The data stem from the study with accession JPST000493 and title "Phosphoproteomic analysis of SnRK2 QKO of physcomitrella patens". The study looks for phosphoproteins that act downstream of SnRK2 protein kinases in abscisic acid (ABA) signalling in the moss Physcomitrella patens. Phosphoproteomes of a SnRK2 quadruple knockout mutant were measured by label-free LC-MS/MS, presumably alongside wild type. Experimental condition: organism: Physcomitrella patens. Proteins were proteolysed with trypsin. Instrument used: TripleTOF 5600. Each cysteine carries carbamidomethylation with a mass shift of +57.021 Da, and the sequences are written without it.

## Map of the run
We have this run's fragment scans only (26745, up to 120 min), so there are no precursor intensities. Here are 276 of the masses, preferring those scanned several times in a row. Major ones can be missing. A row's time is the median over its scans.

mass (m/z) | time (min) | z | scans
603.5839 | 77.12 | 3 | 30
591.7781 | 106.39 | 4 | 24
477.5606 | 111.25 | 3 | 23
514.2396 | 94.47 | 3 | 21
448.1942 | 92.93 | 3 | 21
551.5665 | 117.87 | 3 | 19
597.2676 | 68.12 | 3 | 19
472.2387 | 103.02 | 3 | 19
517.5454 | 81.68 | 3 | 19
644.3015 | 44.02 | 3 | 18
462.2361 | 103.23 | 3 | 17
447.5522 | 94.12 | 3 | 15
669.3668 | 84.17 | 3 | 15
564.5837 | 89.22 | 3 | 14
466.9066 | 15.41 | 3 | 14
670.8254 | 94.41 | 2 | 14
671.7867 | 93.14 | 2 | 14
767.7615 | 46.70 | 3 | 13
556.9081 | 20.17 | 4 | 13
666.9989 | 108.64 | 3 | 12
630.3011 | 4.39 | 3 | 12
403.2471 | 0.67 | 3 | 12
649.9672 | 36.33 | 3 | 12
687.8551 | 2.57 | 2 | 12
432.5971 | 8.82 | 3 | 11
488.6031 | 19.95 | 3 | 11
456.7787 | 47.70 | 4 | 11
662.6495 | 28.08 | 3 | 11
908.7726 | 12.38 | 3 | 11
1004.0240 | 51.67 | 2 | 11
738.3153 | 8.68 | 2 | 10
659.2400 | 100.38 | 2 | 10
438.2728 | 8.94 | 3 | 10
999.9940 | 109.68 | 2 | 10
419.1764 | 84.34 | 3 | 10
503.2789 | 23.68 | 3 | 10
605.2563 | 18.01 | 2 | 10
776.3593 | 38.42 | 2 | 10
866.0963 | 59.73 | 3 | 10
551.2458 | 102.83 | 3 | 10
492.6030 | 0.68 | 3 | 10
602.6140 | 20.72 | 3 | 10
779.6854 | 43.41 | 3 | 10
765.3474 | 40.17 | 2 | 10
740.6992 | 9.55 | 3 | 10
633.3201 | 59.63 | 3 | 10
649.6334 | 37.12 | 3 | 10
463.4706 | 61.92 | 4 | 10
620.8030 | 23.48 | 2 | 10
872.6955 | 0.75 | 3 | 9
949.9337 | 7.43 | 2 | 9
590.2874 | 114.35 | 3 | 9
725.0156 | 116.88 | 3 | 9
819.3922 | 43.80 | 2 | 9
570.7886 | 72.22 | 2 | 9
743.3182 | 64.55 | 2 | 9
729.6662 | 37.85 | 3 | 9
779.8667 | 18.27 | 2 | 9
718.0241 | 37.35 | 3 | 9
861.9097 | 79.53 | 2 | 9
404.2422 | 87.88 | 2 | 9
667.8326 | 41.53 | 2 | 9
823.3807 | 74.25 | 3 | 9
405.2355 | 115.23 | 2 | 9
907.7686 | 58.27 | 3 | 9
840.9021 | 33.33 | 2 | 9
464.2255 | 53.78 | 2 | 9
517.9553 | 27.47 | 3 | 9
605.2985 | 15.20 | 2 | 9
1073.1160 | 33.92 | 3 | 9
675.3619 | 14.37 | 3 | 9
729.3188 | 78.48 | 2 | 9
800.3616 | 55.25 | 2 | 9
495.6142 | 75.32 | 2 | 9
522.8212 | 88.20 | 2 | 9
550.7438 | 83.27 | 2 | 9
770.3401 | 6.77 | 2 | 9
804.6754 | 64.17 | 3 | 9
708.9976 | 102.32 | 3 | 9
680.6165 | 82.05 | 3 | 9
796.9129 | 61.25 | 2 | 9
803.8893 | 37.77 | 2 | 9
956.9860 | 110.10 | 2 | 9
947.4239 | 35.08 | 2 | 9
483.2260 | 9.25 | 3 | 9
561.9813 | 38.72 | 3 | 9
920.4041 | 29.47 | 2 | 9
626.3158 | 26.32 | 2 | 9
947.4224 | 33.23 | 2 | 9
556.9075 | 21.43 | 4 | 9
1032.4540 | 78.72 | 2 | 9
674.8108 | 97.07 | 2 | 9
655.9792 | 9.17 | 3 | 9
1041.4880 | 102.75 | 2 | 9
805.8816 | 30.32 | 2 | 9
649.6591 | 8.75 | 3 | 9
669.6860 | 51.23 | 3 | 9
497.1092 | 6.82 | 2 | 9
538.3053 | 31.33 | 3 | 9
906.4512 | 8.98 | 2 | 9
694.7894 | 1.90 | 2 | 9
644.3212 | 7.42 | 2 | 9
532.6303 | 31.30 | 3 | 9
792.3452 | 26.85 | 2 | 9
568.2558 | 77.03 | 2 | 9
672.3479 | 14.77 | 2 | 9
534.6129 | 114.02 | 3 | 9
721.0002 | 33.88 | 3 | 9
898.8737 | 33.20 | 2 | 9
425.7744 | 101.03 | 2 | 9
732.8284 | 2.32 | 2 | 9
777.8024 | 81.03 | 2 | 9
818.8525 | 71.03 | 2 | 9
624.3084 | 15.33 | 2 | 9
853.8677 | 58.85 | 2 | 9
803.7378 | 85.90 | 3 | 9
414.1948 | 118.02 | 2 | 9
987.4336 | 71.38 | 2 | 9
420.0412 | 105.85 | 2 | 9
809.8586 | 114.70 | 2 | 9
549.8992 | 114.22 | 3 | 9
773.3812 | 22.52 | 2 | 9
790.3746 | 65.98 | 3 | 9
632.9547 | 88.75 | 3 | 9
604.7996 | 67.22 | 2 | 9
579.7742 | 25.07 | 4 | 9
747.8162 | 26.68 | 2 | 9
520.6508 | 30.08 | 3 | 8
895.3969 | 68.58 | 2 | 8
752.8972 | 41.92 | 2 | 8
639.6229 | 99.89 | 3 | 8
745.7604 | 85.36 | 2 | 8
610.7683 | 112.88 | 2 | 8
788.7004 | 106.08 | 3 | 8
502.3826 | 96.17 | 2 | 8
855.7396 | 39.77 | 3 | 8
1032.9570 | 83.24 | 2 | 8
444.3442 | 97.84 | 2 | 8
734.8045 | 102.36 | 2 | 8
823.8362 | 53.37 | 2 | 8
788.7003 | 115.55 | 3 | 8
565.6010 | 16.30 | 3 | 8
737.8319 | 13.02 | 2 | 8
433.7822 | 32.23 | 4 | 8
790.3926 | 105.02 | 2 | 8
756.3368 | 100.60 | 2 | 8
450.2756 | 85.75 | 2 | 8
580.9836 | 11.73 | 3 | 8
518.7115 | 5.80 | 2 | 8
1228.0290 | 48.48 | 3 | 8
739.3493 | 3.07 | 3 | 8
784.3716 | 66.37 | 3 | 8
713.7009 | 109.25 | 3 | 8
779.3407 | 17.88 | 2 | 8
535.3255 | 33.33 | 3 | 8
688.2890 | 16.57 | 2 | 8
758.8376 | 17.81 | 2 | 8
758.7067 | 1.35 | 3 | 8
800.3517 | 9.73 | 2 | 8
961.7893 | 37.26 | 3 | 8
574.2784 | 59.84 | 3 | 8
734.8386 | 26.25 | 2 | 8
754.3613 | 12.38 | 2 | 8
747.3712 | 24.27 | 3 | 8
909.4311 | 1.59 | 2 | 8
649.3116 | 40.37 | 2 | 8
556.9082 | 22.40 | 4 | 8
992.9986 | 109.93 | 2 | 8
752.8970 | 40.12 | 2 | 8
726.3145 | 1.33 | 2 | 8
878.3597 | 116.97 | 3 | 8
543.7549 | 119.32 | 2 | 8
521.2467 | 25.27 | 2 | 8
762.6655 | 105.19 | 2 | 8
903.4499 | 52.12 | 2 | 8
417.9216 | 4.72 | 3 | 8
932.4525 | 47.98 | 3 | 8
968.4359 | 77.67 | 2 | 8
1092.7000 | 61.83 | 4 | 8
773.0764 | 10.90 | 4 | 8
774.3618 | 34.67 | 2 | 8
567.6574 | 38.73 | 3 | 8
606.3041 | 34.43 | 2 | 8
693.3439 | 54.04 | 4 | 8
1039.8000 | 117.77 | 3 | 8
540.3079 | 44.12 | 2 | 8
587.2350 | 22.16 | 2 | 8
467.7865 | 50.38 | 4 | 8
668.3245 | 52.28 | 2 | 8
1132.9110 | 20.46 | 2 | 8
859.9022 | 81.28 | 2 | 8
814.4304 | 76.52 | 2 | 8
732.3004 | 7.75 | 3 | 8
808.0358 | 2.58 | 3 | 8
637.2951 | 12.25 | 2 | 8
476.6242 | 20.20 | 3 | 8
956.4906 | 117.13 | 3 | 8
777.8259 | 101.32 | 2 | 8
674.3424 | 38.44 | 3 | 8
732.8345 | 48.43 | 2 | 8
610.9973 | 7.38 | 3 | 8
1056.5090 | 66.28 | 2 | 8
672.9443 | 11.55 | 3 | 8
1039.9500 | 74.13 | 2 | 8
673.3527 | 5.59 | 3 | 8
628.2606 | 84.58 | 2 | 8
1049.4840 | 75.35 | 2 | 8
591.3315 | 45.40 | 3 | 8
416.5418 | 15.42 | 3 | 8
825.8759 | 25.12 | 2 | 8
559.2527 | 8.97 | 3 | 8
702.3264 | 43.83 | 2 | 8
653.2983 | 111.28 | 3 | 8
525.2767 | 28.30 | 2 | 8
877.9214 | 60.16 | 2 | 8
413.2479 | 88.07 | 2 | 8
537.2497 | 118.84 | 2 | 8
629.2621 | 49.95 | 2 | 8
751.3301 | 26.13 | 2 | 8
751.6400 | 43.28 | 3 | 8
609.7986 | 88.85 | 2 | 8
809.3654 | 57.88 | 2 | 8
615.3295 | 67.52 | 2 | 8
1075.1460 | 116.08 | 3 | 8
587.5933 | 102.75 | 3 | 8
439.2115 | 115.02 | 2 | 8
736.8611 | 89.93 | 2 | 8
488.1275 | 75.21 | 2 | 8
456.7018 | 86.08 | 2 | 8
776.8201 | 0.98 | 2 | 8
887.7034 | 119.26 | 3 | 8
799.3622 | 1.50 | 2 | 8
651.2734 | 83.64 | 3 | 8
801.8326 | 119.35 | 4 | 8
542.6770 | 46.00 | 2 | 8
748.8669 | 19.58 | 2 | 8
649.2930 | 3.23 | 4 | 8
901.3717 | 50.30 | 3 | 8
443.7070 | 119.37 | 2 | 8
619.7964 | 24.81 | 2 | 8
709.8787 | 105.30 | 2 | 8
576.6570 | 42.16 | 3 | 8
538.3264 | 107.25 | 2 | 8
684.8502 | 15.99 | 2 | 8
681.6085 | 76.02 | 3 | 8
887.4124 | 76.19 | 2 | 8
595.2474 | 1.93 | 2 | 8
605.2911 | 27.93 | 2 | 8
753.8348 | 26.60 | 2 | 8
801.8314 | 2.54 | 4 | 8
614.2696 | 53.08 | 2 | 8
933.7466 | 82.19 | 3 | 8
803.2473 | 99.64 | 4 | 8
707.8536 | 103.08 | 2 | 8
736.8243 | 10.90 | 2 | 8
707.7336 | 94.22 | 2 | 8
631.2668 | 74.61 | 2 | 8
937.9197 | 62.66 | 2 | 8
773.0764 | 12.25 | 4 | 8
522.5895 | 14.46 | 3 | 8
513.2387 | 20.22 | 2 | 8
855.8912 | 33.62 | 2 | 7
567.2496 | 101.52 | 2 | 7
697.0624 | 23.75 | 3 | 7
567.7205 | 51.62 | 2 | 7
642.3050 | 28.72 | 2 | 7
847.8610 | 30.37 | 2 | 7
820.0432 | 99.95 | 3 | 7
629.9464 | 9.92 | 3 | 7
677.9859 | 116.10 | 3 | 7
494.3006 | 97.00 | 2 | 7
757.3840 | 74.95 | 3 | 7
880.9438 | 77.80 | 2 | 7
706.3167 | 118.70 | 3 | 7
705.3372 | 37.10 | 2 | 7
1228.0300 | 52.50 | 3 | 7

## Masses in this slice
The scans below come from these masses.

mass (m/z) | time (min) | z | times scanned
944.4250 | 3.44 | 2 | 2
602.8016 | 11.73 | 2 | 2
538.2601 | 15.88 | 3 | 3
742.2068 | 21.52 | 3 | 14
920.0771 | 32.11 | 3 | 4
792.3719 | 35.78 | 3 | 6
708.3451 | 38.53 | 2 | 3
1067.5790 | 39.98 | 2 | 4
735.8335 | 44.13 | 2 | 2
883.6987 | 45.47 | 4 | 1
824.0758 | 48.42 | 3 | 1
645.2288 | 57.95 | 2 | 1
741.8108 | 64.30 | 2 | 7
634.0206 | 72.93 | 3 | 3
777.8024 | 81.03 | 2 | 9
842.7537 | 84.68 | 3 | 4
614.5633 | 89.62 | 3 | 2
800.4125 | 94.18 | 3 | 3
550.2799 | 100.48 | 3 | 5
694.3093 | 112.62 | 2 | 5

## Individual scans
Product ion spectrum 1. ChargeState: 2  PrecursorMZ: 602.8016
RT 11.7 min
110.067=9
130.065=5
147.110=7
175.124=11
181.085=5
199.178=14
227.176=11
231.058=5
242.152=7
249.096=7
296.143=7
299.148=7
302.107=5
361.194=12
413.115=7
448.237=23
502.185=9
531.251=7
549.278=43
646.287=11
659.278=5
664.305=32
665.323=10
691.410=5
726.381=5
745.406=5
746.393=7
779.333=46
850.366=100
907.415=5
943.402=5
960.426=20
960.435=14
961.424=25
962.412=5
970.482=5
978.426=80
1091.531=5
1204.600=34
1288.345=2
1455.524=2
Putative peptide: LLQADDTSWR
Reliability: 99%
Peak identities: a2 199.178 | b2 227.176 | LQ internal 242.152 | y2 361.194 | y3 448.237 | y4 549.278 | y5-H2O 646.287 | y5 664.305 | y6 779.333 | y7 850.366 | y8-H2O 960.426 | y8 978.426 | y9 1091.531 | precursor 1204.600

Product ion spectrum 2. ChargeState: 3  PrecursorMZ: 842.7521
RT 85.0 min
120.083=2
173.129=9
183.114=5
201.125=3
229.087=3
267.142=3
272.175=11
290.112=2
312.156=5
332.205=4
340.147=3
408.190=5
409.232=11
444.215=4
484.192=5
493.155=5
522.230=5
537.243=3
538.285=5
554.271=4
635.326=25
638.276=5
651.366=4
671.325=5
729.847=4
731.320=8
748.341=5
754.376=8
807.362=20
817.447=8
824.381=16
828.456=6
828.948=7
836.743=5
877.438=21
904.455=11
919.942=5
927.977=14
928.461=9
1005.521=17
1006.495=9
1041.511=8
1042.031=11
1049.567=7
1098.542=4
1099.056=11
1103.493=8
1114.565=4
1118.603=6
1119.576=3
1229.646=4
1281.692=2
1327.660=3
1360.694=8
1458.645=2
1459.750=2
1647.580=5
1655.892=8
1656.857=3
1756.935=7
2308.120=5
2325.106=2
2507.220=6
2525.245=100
Putative peptide: VTENGGLTPVVNQLTSLS[+79.9663]PEHPR as its M+1 isotope
Reliability: 95%
Peak identities: a2 173.129 | b2-H2O 183.114 | b2 201.125 | y2 272.175 | b3-H2O 312.156 | y3 409.232 | b4 444.215 | y5 635.326 | b7 671.325 | y12^2+ 729.847 | b8-H2O 754.376 | y7-H3PO4 817.447 | y15-H3PO4^2+ 828.456 | precursor-NH3^3+ 836.743 | y15^2+ 877.438 | y8-H3PO4 904.455 | y16^2+ 927.977 | y9-H3PO4 1005.521 | y19^2+ 1041.511 | b11-H2O 1049.567 | y20^2+ 1098.542 | y9 1103.493 | y10-H3PO4 1118.603 | y12-H3PO4 1360.694 | y12 1458.645 | y13-H3PO4 1459.750 | y15-H3PO4 1655.892 | y16-H3PO4 1756.935 | y21-NH3 2308.120 | y21 2325.106 | precursor 2525.245

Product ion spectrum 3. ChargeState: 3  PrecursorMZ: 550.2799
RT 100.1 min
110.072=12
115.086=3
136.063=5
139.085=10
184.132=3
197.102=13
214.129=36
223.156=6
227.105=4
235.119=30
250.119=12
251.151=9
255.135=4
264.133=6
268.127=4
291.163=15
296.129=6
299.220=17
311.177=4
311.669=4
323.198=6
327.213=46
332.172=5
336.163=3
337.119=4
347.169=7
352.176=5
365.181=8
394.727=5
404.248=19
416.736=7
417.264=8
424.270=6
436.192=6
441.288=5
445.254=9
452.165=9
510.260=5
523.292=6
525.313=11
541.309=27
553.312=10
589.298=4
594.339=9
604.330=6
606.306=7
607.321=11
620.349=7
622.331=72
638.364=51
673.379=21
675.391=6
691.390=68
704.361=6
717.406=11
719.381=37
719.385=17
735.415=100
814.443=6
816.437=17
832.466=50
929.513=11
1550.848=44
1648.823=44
Putative peptide: GRIPES[+79.9663]PPPPHLGSK
Reliability: 99%
Peak identities: Imm-H 110.072 | b2-NH3 197.102 | b2 214.129 | HL-CO internal 223.156 | PH internal 235.119 | HL internal 251.151 | y3 291.163 | a3 299.220 | y6-NH3^2+ 311.177 | b6-H3PO4^2+ 311.669 | b3 327.213 | PPH internal 332.172 | y4 404.248 | y8^2+ 416.736 | b4 424.270 | PPHL internal 445.254 | y5-H2O 523.292 | a5 525.313 | y5 541.309 | b5 553.312 | y6-H2O 620.349 | b6-H3PO4 622.331 | y6 638.364 | y7-H2O 717.406 | b7-H3PO4 719.385 | y7 735.415 | y8-H2O 814.443 | b8-H3PO4 816.437 | y8 832.466 | y9 929.513 | precursor 1648.823

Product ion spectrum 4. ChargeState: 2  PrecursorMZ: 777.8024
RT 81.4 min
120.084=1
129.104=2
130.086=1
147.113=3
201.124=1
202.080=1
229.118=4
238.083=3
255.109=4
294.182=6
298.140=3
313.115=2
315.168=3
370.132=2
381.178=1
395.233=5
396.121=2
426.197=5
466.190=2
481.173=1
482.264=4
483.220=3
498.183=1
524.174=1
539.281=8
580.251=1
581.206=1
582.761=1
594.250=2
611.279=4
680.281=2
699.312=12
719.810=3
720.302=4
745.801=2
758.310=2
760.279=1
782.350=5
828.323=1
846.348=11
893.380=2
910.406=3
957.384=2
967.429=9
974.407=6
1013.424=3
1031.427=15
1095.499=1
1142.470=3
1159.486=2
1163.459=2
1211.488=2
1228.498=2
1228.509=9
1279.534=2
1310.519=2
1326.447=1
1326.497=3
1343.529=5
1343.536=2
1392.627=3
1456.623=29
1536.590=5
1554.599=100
Putative peptide: IDS[+79.9663]QGQM[+15.9949]CGSTFK
Reliability: 99%
Peak identities: Imm-F 120.084 | y1-H2O 129.104 | y1-NH3 130.086 | y1 147.113 | a2 201.124 | b2 229.118 | y2 294.182 | b3-H3PO4 298.140 | y3 395.233 | b3 396.121 | b4-H3PO4 426.197 | y4 482.264 | b5-H3PO4 483.220 | b4 524.174 | y5 539.281 | y10^2+ 580.251 | b5 581.206 | b6-H3PO4 611.279 | y6 699.312 | precursor-CH4SO^2+ 745.801 | b7-H3PO4 758.310 | y7-CH4SO 782.350 | y7-H2O 828.323 | y7 846.348 | y8-CH4SO 910.406 | y8-NH3 957.384 | y9-CH4SO 967.429 | y8 974.407 | y9-H2O 1013.424 | y9 1031.427 | y10-NH3 1142.470 | y10 1159.486 | b11-H3PO4 1163.459 | y11-H3PO4 1228.509 | b12-H3PO4 1310.519 | y11 1326.497 | y12-H3PO4 1343.536 | precursor 1554.599

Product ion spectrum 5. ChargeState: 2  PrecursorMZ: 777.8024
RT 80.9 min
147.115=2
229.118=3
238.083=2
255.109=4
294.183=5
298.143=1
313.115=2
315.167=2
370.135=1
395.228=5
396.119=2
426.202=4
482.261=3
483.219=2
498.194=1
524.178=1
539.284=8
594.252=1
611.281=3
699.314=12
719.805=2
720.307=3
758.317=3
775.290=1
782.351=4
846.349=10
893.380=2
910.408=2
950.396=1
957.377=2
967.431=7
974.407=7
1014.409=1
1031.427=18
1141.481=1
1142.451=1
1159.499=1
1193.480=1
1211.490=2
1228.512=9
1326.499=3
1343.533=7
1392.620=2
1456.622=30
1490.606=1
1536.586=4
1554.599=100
The same precursor as scan 4. The peaks in common include scan 4's y4, y5, y6, y7, y8, y9, y10 and y11.
Putative peptide: IDS[+79.9663]QGQM[+15.9949]CGSTFK
Reliability: 99%
Peak identities: y1 147.115 | b2 229.118 | y2 294.183 | b3-H3PO4 298.143 | y3 395.228 | b3 396.119 | b4-H3PO4 426.202 | y4 482.261 | b5-H3PO4 483.219 | b4 524.178 | y5 539.284 | b6-H3PO4 611.281 | y6 699.314 | b7-H3PO4 758.317 | y7-CH4SO 782.351 | y7 846.349 | y8-CH4SO 910.408 | y8-NH3 957.377 | y9-CH4SO 967.431 | y8 974.407 | y9-NH3 1014.409 | y9 1031.427 | y10-H2O 1141.481 | y10-NH3 1142.451 | y10 1159.499 | y11-H3PO4 1228.512 | y11 1326.499 | y12-H3PO4 1343.533 | precursor 1554.599

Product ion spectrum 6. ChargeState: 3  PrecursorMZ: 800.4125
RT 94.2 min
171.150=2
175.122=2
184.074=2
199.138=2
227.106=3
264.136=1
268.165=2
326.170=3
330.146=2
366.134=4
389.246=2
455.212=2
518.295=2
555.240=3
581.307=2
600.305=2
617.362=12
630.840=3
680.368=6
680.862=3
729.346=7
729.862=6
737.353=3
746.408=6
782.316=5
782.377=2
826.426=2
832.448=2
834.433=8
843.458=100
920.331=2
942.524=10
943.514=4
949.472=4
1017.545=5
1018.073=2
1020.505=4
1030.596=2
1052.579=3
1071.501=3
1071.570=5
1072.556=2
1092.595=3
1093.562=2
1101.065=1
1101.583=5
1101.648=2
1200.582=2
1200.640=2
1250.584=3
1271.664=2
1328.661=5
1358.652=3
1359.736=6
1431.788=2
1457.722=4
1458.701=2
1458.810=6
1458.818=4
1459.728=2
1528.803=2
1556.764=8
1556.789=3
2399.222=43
Putative peptide: VVS[+79.9663]PPRLGLEAEEVPEVETLR
Reliability: 99%
Peak identities: a2 171.150 | y1 175.122 | b3-H3PO4 268.165 | EVP internal 326.170 | y3 389.246 | EEVP internal 455.212 | y4 518.295 | b11^2+ 600.305 | y5 617.362 | b13-H3PO4^2+ 680.368 | b13^2+ 729.346 | y6 746.408 | y7-NH3 826.426 | y7 843.458 | y8 942.524 | y18^2+ 1017.545 | b10-H3PO4 1030.596 | y9 1071.570 | y19^2+ 1101.065 | y20-H3PO4^2+ 1101.583 | b11-H3PO4 1101.648 | y11 1271.664 | b12 1328.661 | b13-H3PO4 1359.736 | b13 1457.722 | b14-H3PO4 1458.810 | b14 1556.764 | precursor 2399.222

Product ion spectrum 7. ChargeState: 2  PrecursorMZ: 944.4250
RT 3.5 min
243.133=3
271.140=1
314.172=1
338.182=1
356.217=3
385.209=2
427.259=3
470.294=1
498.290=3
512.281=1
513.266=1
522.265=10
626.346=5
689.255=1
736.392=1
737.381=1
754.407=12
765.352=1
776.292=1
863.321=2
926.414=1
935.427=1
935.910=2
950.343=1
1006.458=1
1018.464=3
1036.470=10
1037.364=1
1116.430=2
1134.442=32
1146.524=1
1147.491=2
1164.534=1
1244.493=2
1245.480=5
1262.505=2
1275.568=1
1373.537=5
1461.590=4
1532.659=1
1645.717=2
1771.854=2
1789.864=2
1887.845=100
Putative peptide: LELAAQQPSSSSS[+79.9663]PSYR
Reliability: 95%
Peak identities: b2 243.133 | AAQ internal 271.140 | ELA internal 314.172 | y2 338.182 | b3 356.217 | ELAA internal 385.209 | b4 427.259 | a5 470.294 | b5 498.290 | y4 522.265 | b6 626.346 | y5 689.255 | b7-H2O 736.392 | b7-NH3 737.381 | b7 754.407 | y7-H3PO4 765.352 | y6 776.292 | y7 863.321 | precursor-H2O^2+ 935.427 | precursor-NH3^2+ 935.910 | y8 950.343 | y10-H3PO4 1036.470 | y10-H2O 1116.430 | y10 1134.442 | y11-H3PO4 1164.534 | y11-H2O 1244.493 | y11-NH3 1245.480 | y11 1262.505 | y12-NH3 1373.537 | y13 1461.590 | y15 1645.717 | precursor 1887.845

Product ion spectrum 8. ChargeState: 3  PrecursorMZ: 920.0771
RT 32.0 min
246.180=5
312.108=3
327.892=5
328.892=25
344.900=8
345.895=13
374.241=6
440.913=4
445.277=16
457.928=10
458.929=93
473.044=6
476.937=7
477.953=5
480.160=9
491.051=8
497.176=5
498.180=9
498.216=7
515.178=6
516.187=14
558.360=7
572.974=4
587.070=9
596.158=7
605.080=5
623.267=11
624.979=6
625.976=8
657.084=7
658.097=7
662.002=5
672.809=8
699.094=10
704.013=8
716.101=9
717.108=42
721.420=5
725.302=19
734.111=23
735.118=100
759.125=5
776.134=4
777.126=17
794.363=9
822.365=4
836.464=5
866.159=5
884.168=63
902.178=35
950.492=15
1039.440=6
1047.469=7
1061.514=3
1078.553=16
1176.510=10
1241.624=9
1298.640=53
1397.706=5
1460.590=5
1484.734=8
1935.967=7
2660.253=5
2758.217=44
Putative peptide: HAM[+15.9949]AASAS[+79.9663]PPQESVGYQNDYIAQVK
Reliability: 80%
Also possible: HAM[+15.9949]AAS[+79.9663]ASPPQESVGYQNDYIAQVK [20%]
Localization is not certain.
Peak identities, taking the likeliest candidate: y2 246.180 | y3 374.241 | y4 445.277 | b5 498.216 | y5 558.360 | y6 721.420 | b8-H3PO4 725.302 | b9-H3PO4 822.365 | y7 836.464 | y8 950.492 | b11-H3PO4 1047.469 | y9-NH3 1061.514 | y9 1078.553 | b12-H3PO4 1176.510 | y10 1241.624 | y11 1298.640 | y12 1397.706 | b14 1460.590 | y13 1484.734 | y17 1935.967 | precursor 2758.217

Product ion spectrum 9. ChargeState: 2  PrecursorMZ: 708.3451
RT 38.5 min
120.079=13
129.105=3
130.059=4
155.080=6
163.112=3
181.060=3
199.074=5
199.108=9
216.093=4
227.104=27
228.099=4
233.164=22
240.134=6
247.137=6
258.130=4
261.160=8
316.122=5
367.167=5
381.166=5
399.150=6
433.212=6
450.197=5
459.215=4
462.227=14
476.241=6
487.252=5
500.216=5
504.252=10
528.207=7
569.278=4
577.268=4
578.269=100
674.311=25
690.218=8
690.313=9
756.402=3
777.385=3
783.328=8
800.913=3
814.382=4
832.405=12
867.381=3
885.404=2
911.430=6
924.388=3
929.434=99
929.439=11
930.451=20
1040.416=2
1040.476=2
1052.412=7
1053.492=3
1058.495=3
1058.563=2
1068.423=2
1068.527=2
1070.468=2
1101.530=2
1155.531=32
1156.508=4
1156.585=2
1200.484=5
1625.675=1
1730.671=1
Putative peptide: FIPEPGTPDWEK
Reliability: 99%
Peak identities: Imm-F 120.079 | PG internal 155.080 | TP internal 199.108 | PE internal 227.104 | a2 233.164 | b2 261.160 | y3 462.227 | b4 487.252 | TPDW internal 500.216 | PDWE internal 528.207 | y4 577.268 | y10^2+ 578.269 | y5 674.311 | y7-H2O 814.382 | y8-H2O 911.430 | y8 929.439 | y9-H2O 1040.476 | y9 1058.495 | y10 1155.531

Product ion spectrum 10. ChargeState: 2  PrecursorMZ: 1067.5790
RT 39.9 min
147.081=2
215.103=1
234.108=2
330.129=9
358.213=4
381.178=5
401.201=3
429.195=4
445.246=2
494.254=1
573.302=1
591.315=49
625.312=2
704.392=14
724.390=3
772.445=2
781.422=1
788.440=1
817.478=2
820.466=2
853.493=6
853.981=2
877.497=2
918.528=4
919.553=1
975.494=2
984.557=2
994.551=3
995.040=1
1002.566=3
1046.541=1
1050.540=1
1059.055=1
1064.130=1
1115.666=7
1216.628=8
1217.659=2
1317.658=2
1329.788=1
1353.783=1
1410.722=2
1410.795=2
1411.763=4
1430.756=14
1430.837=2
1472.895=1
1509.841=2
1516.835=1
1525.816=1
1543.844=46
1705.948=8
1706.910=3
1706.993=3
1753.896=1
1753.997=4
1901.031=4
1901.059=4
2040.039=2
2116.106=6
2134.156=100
Putative peptide: DVDVPVVGGHAGITILPLFSQ
Reliability: 99%
Peak identities: b2 215.103 | y2 234.108 | b3 330.129 | PLF internal 358.213 | y3 381.178 | a4 401.201 | b4 429.195 | PLFS internal 445.246 | y4 494.254 | y5-H2O 573.302 | y5 591.315 | b6 625.312 | y6 704.392 | b7 724.390 | b8 781.422 | y7 817.478 | y17^2+ 853.493 | b18^2+ 877.497 | y8 918.528 | b10 975.494 | b20^2+ 994.551 | b11 1046.541 | precursor-NH3^2+ 1059.055 | b13 1216.628 | b14 1317.658 | y14 1410.795 | b15 1430.756 | y15 1509.841 | b16-H2O 1525.816 | b16 1543.844 | y17 1705.948 | b18 1753.997 | b19 1901.059 | precursor 2134.156

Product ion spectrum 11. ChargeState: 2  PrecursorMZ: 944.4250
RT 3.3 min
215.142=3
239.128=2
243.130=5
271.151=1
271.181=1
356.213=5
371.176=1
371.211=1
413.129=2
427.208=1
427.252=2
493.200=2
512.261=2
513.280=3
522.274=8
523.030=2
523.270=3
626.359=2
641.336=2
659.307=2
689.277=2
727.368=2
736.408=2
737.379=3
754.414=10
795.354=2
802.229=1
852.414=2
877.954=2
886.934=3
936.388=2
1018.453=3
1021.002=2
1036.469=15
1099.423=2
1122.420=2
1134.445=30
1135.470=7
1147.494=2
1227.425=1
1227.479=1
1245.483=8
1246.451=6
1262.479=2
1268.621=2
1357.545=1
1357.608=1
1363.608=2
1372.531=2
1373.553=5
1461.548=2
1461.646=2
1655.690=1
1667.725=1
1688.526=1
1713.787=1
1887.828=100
Putative peptide: LELAAQQPSSSSS[+79.9663]PSYR
Reliability: 50%
Also possible: LELAAQQPSSS[+79.9663]SSPSYR [10%]; LELAAQQPSSSS[+79.9663]SPSYR [10%]; LELAAQQPSS[+79.9663]SSSPSYR [10%]
Localization is not certain.
Peak identities, taking the likeliest candidate: a2 215.142 | b2 243.130 | b3 356.213 | b4 427.252 | y4 522.274 | b6 626.359 | y5 689.277 | b7-H2O 736.408 | b7-NH3 737.379 | b7 754.414 | y10-H3PO4 1036.469 | y10 1134.445 | y11-NH3 1245.483 | b13-H3PO4 1268.621 | y13-H3PO4 1363.608 | y12-H2O 1372.531 | y12-NH3 1373.553

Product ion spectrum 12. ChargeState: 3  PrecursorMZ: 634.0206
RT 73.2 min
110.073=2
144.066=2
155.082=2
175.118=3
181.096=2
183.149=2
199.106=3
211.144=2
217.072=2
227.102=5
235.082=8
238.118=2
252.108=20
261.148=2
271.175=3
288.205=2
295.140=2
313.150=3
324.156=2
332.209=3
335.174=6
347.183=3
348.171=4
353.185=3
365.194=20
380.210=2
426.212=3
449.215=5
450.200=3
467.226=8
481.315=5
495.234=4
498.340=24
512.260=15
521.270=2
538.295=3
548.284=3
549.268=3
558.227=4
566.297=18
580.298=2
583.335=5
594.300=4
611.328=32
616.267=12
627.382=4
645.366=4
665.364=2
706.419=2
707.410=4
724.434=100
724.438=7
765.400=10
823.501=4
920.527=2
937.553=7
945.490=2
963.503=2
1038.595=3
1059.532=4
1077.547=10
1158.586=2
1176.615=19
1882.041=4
Putative peptide: NHLFVPGPTNVPEPILR
Reliability: 99%
Peak identities: Imm-H 110.073 | PG internal 155.082 | y1 175.118 | PT-H2O internal 181.096 | PI-CO internal 183.149 | PT internal 199.106 | PI internal 211.144 | PE internal 227.102 | b2-NH3 235.082 | b2 252.108 | y2-NH3 271.175 | y2 288.205 | PTN-H2O internal 295.140 | PTN internal 313.150 | PEP internal 324.156 | b3-H2O 347.183 | b3-NH3 348.171 | b3 365.194 | PGPTN internal 467.226 | y4-NH3 481.315 | b4-NH3 495.234 | y4 498.340 | b4 512.260 | PGPTNV internal 566.297 | b11-NH3^2+ 580.298 | a5 583.335 | b5-NH3 594.300 | b5 611.328 | y5 627.382 | y12^2+ 645.366 | y6-H2O 706.419 | y6-NH3 707.410 | y6 724.434 | b7 765.400 | y7 823.501 | y8-NH3 920.527 | y8 937.553 | b9-H2O 945.490 | b9 963.503 | y9 1038.595 | b10-H2O 1059.532 | b10 1077.547 | b11 1176.615

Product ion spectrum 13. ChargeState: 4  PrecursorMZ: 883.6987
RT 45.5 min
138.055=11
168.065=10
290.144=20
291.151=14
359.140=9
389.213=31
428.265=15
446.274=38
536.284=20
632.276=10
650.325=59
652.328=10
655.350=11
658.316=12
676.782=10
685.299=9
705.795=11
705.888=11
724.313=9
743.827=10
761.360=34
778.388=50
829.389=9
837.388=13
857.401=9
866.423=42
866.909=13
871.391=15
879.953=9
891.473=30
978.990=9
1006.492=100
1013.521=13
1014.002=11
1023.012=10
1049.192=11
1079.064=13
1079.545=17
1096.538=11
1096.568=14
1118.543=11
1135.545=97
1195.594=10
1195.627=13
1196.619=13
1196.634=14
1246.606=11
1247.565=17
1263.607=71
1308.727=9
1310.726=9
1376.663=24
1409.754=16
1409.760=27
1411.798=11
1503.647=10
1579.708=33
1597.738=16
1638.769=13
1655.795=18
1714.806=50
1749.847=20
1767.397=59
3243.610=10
Putative peptide: DKEERPDLIVLTPTCTSSILQEDLQNFVDR
Reliability: 99%
Peak identities: y2 290.144 | PTC internal 359.140 | y3 389.213 | y4 536.284 | y5 650.325 | b5 658.316 | y6-NH3 761.360 | y6 778.388 | y7 891.473 | y8 1006.492 | b9-NH3 1079.545 | b9 1096.568 | y9 1135.545 | b10 1195.627 | b10 13C 1196.634 | y10 1263.607 | b11 1308.727 | y11 1376.663 | b12 1409.760

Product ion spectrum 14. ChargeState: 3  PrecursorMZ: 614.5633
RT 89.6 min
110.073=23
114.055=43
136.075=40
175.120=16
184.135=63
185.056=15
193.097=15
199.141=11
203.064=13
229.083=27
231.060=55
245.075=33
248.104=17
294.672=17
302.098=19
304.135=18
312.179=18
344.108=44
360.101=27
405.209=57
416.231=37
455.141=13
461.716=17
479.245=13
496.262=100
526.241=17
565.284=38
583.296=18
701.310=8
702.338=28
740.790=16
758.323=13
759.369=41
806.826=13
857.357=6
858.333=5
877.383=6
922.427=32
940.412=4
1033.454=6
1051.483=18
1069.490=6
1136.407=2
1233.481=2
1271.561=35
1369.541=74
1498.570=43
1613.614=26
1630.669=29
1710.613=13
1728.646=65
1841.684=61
Putative peptide: [+42.0106]-ADDEGYEYGHS[+79.9663]PSHR
Reliability: 99%
Peak identities: Imm-H 110.073 | b1 114.055 | Imm-Y 136.075 | y1 175.120 | b2 229.083 | DD internal 231.060 | DEG internal 302.098 | y2 312.179 | b3 344.108 | b4-H2O 455.141 | y8-H3PO4^2+ 461.716 | y4-NH3 479.245 | y4 496.262 | y9-H3PO4^2+ 526.241 | y5-H3PO4 565.284 | y6-H3PO4 702.338 | y12-H2O^2+ 740.790 | y13-H3PO4^2+ 758.323 | y7-H3PO4 759.369 | y7 857.357 | y8-H3PO4 922.427 | y9-H3PO4 1051.483 | y11-H3PO4 1271.561 | y11 1369.541 | y12 1498.570 | y13 1613.614 | y14-H3PO4 1630.669 | y14-H2O 1710.613 | y14 1728.646 | precursor 1841.684

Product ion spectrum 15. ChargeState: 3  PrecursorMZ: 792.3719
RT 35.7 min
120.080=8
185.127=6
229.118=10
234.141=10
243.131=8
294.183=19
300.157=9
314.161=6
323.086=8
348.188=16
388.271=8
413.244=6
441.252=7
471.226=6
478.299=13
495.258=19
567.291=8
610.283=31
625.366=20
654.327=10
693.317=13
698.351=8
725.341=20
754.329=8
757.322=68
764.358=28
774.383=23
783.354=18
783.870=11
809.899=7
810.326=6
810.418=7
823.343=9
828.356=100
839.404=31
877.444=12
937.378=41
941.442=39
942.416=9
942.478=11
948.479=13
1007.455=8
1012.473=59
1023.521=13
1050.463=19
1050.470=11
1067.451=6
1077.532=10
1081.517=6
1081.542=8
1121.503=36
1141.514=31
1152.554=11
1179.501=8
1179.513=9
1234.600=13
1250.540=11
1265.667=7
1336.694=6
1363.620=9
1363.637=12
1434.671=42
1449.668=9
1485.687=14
Putative peptide: LAPPVFGS[+79.9663]SANLEALAM[+15.9949]DFNSK
Reliability: 50%
Also possible: LAPPVFGSS[+79.9663]ANLEALAM[+15.9949]DFNSK [45%]
Localization is not certain.
Peak identities, taking the likeliest candidate: Imm-F 120.080 | b2 185.127 | y2 234.141 | PPV internal 294.183 | y3 348.188 | PPVF internal 441.252 | y8^2+ 471.226 | b5 478.299 | y4 495.258 | y5 610.283 | b6 625.366 | y6-CH4SO 693.317 | y6 757.322 | y7-CH4SO 764.358 | y7 828.356 | y8-CH4SO 877.444 | y8 941.442 | y9-CH4SO 948.479 | b10 1007.455 | y9 1012.473 | b11-H3PO4 1023.521 | b11 1121.503 | y10 1141.514 | b12 1234.600 | b13-H3PO4 1265.667 | b14-H3PO4 1336.694 | b13 1363.637 | b14 1434.671

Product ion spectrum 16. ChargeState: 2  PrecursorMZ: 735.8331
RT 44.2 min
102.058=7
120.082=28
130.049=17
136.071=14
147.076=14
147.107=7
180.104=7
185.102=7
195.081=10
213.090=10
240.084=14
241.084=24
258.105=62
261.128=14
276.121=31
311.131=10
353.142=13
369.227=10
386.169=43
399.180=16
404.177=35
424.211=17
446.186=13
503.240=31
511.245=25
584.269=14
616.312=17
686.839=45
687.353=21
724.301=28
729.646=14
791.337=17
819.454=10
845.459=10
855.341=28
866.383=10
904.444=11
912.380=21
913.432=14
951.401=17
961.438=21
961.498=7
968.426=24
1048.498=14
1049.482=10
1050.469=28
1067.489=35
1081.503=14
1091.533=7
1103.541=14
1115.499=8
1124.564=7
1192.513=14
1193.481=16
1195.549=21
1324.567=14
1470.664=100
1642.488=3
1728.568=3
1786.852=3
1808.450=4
Putative peptide: LM[+15.9949]EYGNMLVQEQ
Reliability: 99%
Peak identities: y1-NH3 130.049 | y1 147.076 | y2-H2O 258.105 | b2 261.128 | y2 276.121 | y3-H2O 386.169 | y3 404.177 | y4 503.240 | b6 724.301 | b7-CH4SO 791.337 | b7 855.341 | b8-NH3 951.401 | b8 968.426 | b9-H2O 1049.482 | b9-NH3 1050.469 | b9 1067.489 | y9 1081.503 | y10-H2O 1192.513 | b10 1195.549 | b11 1324.567 | precursor 1470.664

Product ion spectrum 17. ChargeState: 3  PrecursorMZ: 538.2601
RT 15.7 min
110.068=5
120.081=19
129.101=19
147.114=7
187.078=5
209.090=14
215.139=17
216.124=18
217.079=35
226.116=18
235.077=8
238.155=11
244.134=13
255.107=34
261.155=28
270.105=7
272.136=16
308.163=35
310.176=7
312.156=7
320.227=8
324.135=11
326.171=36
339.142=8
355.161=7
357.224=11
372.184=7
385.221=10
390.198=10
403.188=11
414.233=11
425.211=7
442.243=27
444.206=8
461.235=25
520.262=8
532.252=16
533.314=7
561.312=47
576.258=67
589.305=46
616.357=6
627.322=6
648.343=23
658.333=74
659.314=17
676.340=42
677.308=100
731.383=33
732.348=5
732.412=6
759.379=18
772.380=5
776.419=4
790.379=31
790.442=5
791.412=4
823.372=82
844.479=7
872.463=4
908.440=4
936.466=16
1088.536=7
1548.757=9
Putative peptide: DRIGFSM[+15.9949]ITDAENK
Reliability: 99%
Peak identities: Imm-F 120.081 | y1-H2O 129.101 | y1 147.114 | IT internal 215.139 | y2-NH3 244.134 | b2-NH3 255.107 | y2 261.155 | b2 272.136 | a3 357.224 | y3-H2O 372.184 | b3 385.221 | y3 390.198 | b7-H2O^2+ 403.188 | b4-NH3 425.211 | b4 442.243 | y4-NH3 444.206 | y4 461.235 | precursor-H2O^3+ 532.252 | a5 561.312 | y5 576.258 | b5 589.305 | a6 648.343 | b6-H2O 658.333 | b6-NH3 659.314 | b6 676.340 | y6 677.308 | b7-CH4SO 759.379 | y7-H2O 772.380 | y7 790.379 | b7 823.372 | b8-CH4SO 872.463 | b8 936.466 | b10-CH4SO 1088.536

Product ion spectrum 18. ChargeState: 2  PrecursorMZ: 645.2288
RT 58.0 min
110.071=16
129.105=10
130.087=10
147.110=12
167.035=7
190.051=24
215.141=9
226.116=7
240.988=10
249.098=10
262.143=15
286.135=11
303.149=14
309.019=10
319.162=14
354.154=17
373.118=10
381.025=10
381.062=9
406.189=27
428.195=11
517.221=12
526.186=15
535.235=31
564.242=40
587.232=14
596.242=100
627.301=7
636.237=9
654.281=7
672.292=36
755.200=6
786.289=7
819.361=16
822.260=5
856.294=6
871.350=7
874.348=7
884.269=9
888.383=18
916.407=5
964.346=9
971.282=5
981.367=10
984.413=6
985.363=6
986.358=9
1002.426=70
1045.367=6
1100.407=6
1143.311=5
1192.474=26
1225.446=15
Putative peptide: [+42.0106]-M[+15.9949]NS[+79.9663]FHESGDK
Reliability: 99%
Peak identities: Imm-H 110.071 | y1-NH3 130.087 | y1 147.110 | b1 190.051 | y2 262.143 | y3 319.162 | b3-H3PO4 373.118 | y4 406.189 | y5-H2O 517.221 | y5 535.235 | precursor-H3PO4^2+ 596.242 | y6-H2O 654.281 | y6 672.292 | b6-H3PO4 786.289 | y7 819.361 | b6 884.269 | y8-H3PO4 888.383 | b7 971.282 | y8 986.358 | y9-H3PO4 1002.426 | b9-H3PO4 1045.367 | y9 1100.407

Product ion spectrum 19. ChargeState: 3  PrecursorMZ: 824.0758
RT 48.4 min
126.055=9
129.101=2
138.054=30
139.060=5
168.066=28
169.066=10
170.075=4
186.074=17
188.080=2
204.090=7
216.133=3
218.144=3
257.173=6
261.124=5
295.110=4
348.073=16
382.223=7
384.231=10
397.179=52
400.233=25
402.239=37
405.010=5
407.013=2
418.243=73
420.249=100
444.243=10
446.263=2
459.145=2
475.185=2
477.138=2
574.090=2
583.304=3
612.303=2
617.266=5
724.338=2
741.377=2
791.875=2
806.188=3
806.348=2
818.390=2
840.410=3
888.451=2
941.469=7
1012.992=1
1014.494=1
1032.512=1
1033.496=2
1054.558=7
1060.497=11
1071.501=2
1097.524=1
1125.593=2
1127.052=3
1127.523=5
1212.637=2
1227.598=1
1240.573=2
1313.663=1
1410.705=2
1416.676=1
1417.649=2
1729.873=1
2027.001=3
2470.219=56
Putative peptide: SKLDPAEFGDPTSAITEQHIDAK
Reliability: 90%
Peak identities: y1-H2O 129.101 | b2 216.133 | b4 444.243 | y4 446.263 | b7-NH3 724.338 | b7 741.377 | y15^2+ 791.875 | precursor-NH3^3+ 818.390 | y7 840.410 | b8 888.451 | y8 941.469 | b19^2+ 1012.992 | y9 1054.558 | b10 1060.497 | y20^2+ 1071.501 | y10 1125.593 | b21^2+ 1127.052 | y11 1212.637 | b12-H2O 1240.573 | y12 1313.663 | y13 1410.705 | b14 1416.676 | y16 1729.873 | y19 2027.001 | precursor 2470.219

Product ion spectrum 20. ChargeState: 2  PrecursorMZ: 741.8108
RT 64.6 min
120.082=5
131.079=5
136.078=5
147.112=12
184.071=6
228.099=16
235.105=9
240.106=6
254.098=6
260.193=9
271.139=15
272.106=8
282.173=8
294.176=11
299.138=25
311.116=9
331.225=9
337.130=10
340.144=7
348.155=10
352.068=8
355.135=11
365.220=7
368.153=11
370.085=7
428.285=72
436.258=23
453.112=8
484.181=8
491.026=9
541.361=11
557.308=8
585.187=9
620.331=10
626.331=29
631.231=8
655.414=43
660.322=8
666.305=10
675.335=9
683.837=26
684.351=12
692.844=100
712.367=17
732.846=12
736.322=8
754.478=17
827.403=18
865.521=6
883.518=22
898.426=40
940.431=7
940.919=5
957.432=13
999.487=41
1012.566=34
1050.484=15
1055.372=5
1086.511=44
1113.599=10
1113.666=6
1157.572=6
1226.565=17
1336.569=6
Putative peptide: SAS[+79.9663]ASTADFEAAFK
Reliability: 70%
Also possible: S[+79.9663]ASASTADFEAAFK [25%]
Localization is not certain.
Peak identities, taking the likeliest candidate: Imm-F 120.082 | a2 131.079 | y1 147.112 | b3-H3PO4 228.099 | y2 294.176 | b4-H3PO4 299.138 | FEA internal 348.155 | y3 365.220 | y4 436.258 | b6 585.187 | y6 712.367 | y7 827.403 | y8 898.426 | y9 999.487 | y10 1086.511 | y12-H3PO4 1226.565

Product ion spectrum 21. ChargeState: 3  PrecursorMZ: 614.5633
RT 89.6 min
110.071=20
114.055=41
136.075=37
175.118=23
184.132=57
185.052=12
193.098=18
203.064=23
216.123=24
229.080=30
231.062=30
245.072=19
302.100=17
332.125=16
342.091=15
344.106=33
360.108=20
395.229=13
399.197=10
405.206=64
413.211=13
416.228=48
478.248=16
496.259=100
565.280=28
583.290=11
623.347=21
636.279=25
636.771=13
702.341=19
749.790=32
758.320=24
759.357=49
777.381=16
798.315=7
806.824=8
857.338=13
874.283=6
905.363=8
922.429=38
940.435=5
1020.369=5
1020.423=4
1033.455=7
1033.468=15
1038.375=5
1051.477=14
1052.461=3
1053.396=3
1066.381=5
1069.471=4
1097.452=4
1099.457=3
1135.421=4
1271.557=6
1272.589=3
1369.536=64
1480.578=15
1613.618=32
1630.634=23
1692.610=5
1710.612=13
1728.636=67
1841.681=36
Same precursor as scan 14 and at about the same time. Shared peaks include scan 14's b2, b3, y1, y4, y7, y11, y13 and y14.
Putative peptide: [+42.0106]-ADDEGYEYGHS[+79.9663]PSHR
Reliability: 98%
Peak identities: Imm-H 110.071 | b1 114.055 | Imm-Y 136.075 | y1 175.118 | DD-CO internal 203.064 | b2 229.080 | DD internal 231.062 | DEG internal 302.100 | b3 344.106 | y4-H2O 478.248 | y4 496.259 | y5-H3PO4 565.280 | y11-H3PO4^2+ 636.279 | y6-H3PO4 702.341 | y12^2+ 749.790 | y13-H3PO4^2+ 758.320 | y7-H3PO4 759.357 | y7 857.338 | y8-H3PO4 922.429 | y8 1020.423 | y9-H3PO4 1051.477 | y11-H3PO4 1271.557 | y11 1369.536 | y12-H2O 1480.578 | y13 1613.618 | y14-H3PO4 1630.634 | y14-H2O 1710.612 | y14 1728.636 | precursor 1841.681

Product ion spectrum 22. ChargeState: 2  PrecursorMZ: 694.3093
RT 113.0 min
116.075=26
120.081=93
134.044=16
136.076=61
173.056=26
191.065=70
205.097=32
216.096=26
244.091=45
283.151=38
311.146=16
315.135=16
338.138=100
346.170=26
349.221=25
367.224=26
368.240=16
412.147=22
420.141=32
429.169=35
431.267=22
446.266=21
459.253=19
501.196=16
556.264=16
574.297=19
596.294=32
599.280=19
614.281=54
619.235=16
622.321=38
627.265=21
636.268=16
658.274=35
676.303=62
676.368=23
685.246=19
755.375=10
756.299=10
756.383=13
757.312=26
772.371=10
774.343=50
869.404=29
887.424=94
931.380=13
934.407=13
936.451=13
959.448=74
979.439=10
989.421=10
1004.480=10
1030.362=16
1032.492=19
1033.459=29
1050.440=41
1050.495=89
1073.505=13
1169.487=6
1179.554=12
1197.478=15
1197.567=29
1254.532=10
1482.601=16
Putative peptide: DGAANPTFLYFGD
Reliability: 99%
Peak identities: Imm-F 120.081 | y1 134.044 | Imm-Y 136.076 | b2 173.056 | y2 191.065 | FG internal 205.097 | a3 216.096 | b3 244.091 | b4 315.135 | y3 338.138 | b5-NH3 412.147 | b5 429.169 | y4 501.196 | a7 599.280 | y5 614.281 | PTFLY internal 622.321 | b7 627.265 | b8-NH3 757.312 | b8 774.343 | b9-H2O 869.404 | b9 887.424 | y8 959.448 | b10-H2O 1032.492 | b10-NH3 1033.459 | b10 1050.495 | y9 1073.505 | b11-H2O 1179.554 | b11 1197.567

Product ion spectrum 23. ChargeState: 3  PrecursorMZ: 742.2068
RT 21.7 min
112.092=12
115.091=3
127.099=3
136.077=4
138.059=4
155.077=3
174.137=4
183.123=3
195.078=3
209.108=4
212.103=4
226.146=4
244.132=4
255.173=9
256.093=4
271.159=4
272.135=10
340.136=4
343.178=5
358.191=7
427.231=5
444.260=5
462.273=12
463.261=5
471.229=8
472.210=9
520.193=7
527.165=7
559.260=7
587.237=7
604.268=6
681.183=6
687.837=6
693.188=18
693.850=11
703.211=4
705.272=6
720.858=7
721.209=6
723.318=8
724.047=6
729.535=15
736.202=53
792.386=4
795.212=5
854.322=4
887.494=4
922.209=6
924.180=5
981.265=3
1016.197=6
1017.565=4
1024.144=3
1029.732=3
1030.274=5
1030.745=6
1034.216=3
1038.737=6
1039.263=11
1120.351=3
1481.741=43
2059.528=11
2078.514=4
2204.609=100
Putative peptide: none found

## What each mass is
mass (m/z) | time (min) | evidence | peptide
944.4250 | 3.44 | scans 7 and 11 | LELAAQQPSSSSS[+79.9663]PSYR
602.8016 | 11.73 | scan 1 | LLQADDTSWR
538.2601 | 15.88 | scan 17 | DRIGFSM[+15.9949]ITDAENK
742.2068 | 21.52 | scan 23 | no label
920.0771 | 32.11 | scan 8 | HAM[+15.9949]AASAS[+79.9663]PPQESVGYQNDYIAQVK (site uncertain)
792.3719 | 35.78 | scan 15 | LAPPVFGS[+79.9663]SANLEALAM[+15.9949]DFNSK (site uncertain)
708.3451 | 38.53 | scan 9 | FIPEPGTPDWEK
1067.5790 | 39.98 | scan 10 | DVDVPVVGGHAGITILPLFSQ
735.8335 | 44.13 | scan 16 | LM[+15.9949]EYGNMLVQEQ
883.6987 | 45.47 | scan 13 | DKEERPDLIVLTPTCTSSILQEDLQNFVDR
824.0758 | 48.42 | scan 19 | SKLDPAEFGDPTSAITEQHIDAK
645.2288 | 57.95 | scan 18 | [+42.0106]-M[+15.9949]NS[+79.9663]FHESGDK
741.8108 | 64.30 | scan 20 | SAS[+79.9663]ASTADFEAAFK (site uncertain)
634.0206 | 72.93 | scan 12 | NHLFVPGPTNVPEPILR
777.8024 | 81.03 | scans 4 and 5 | IDS[+79.9663]QGQM[+15.9949]CGSTFK
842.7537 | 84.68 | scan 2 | VTENGGLTPVVNQLTSLS[+79.9663]PEHPR as its M+1 isotope
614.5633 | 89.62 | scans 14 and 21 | [+42.0106]-ADDEGYEYGHS[+79.9663]PSHR
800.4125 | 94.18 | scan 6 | VVS[+79.9663]PPRLGLEAEEVPEVETLR
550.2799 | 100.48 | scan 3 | GRIPES[+79.9663]PPPPHLGSK
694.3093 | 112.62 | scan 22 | DGAANPTFLYFGD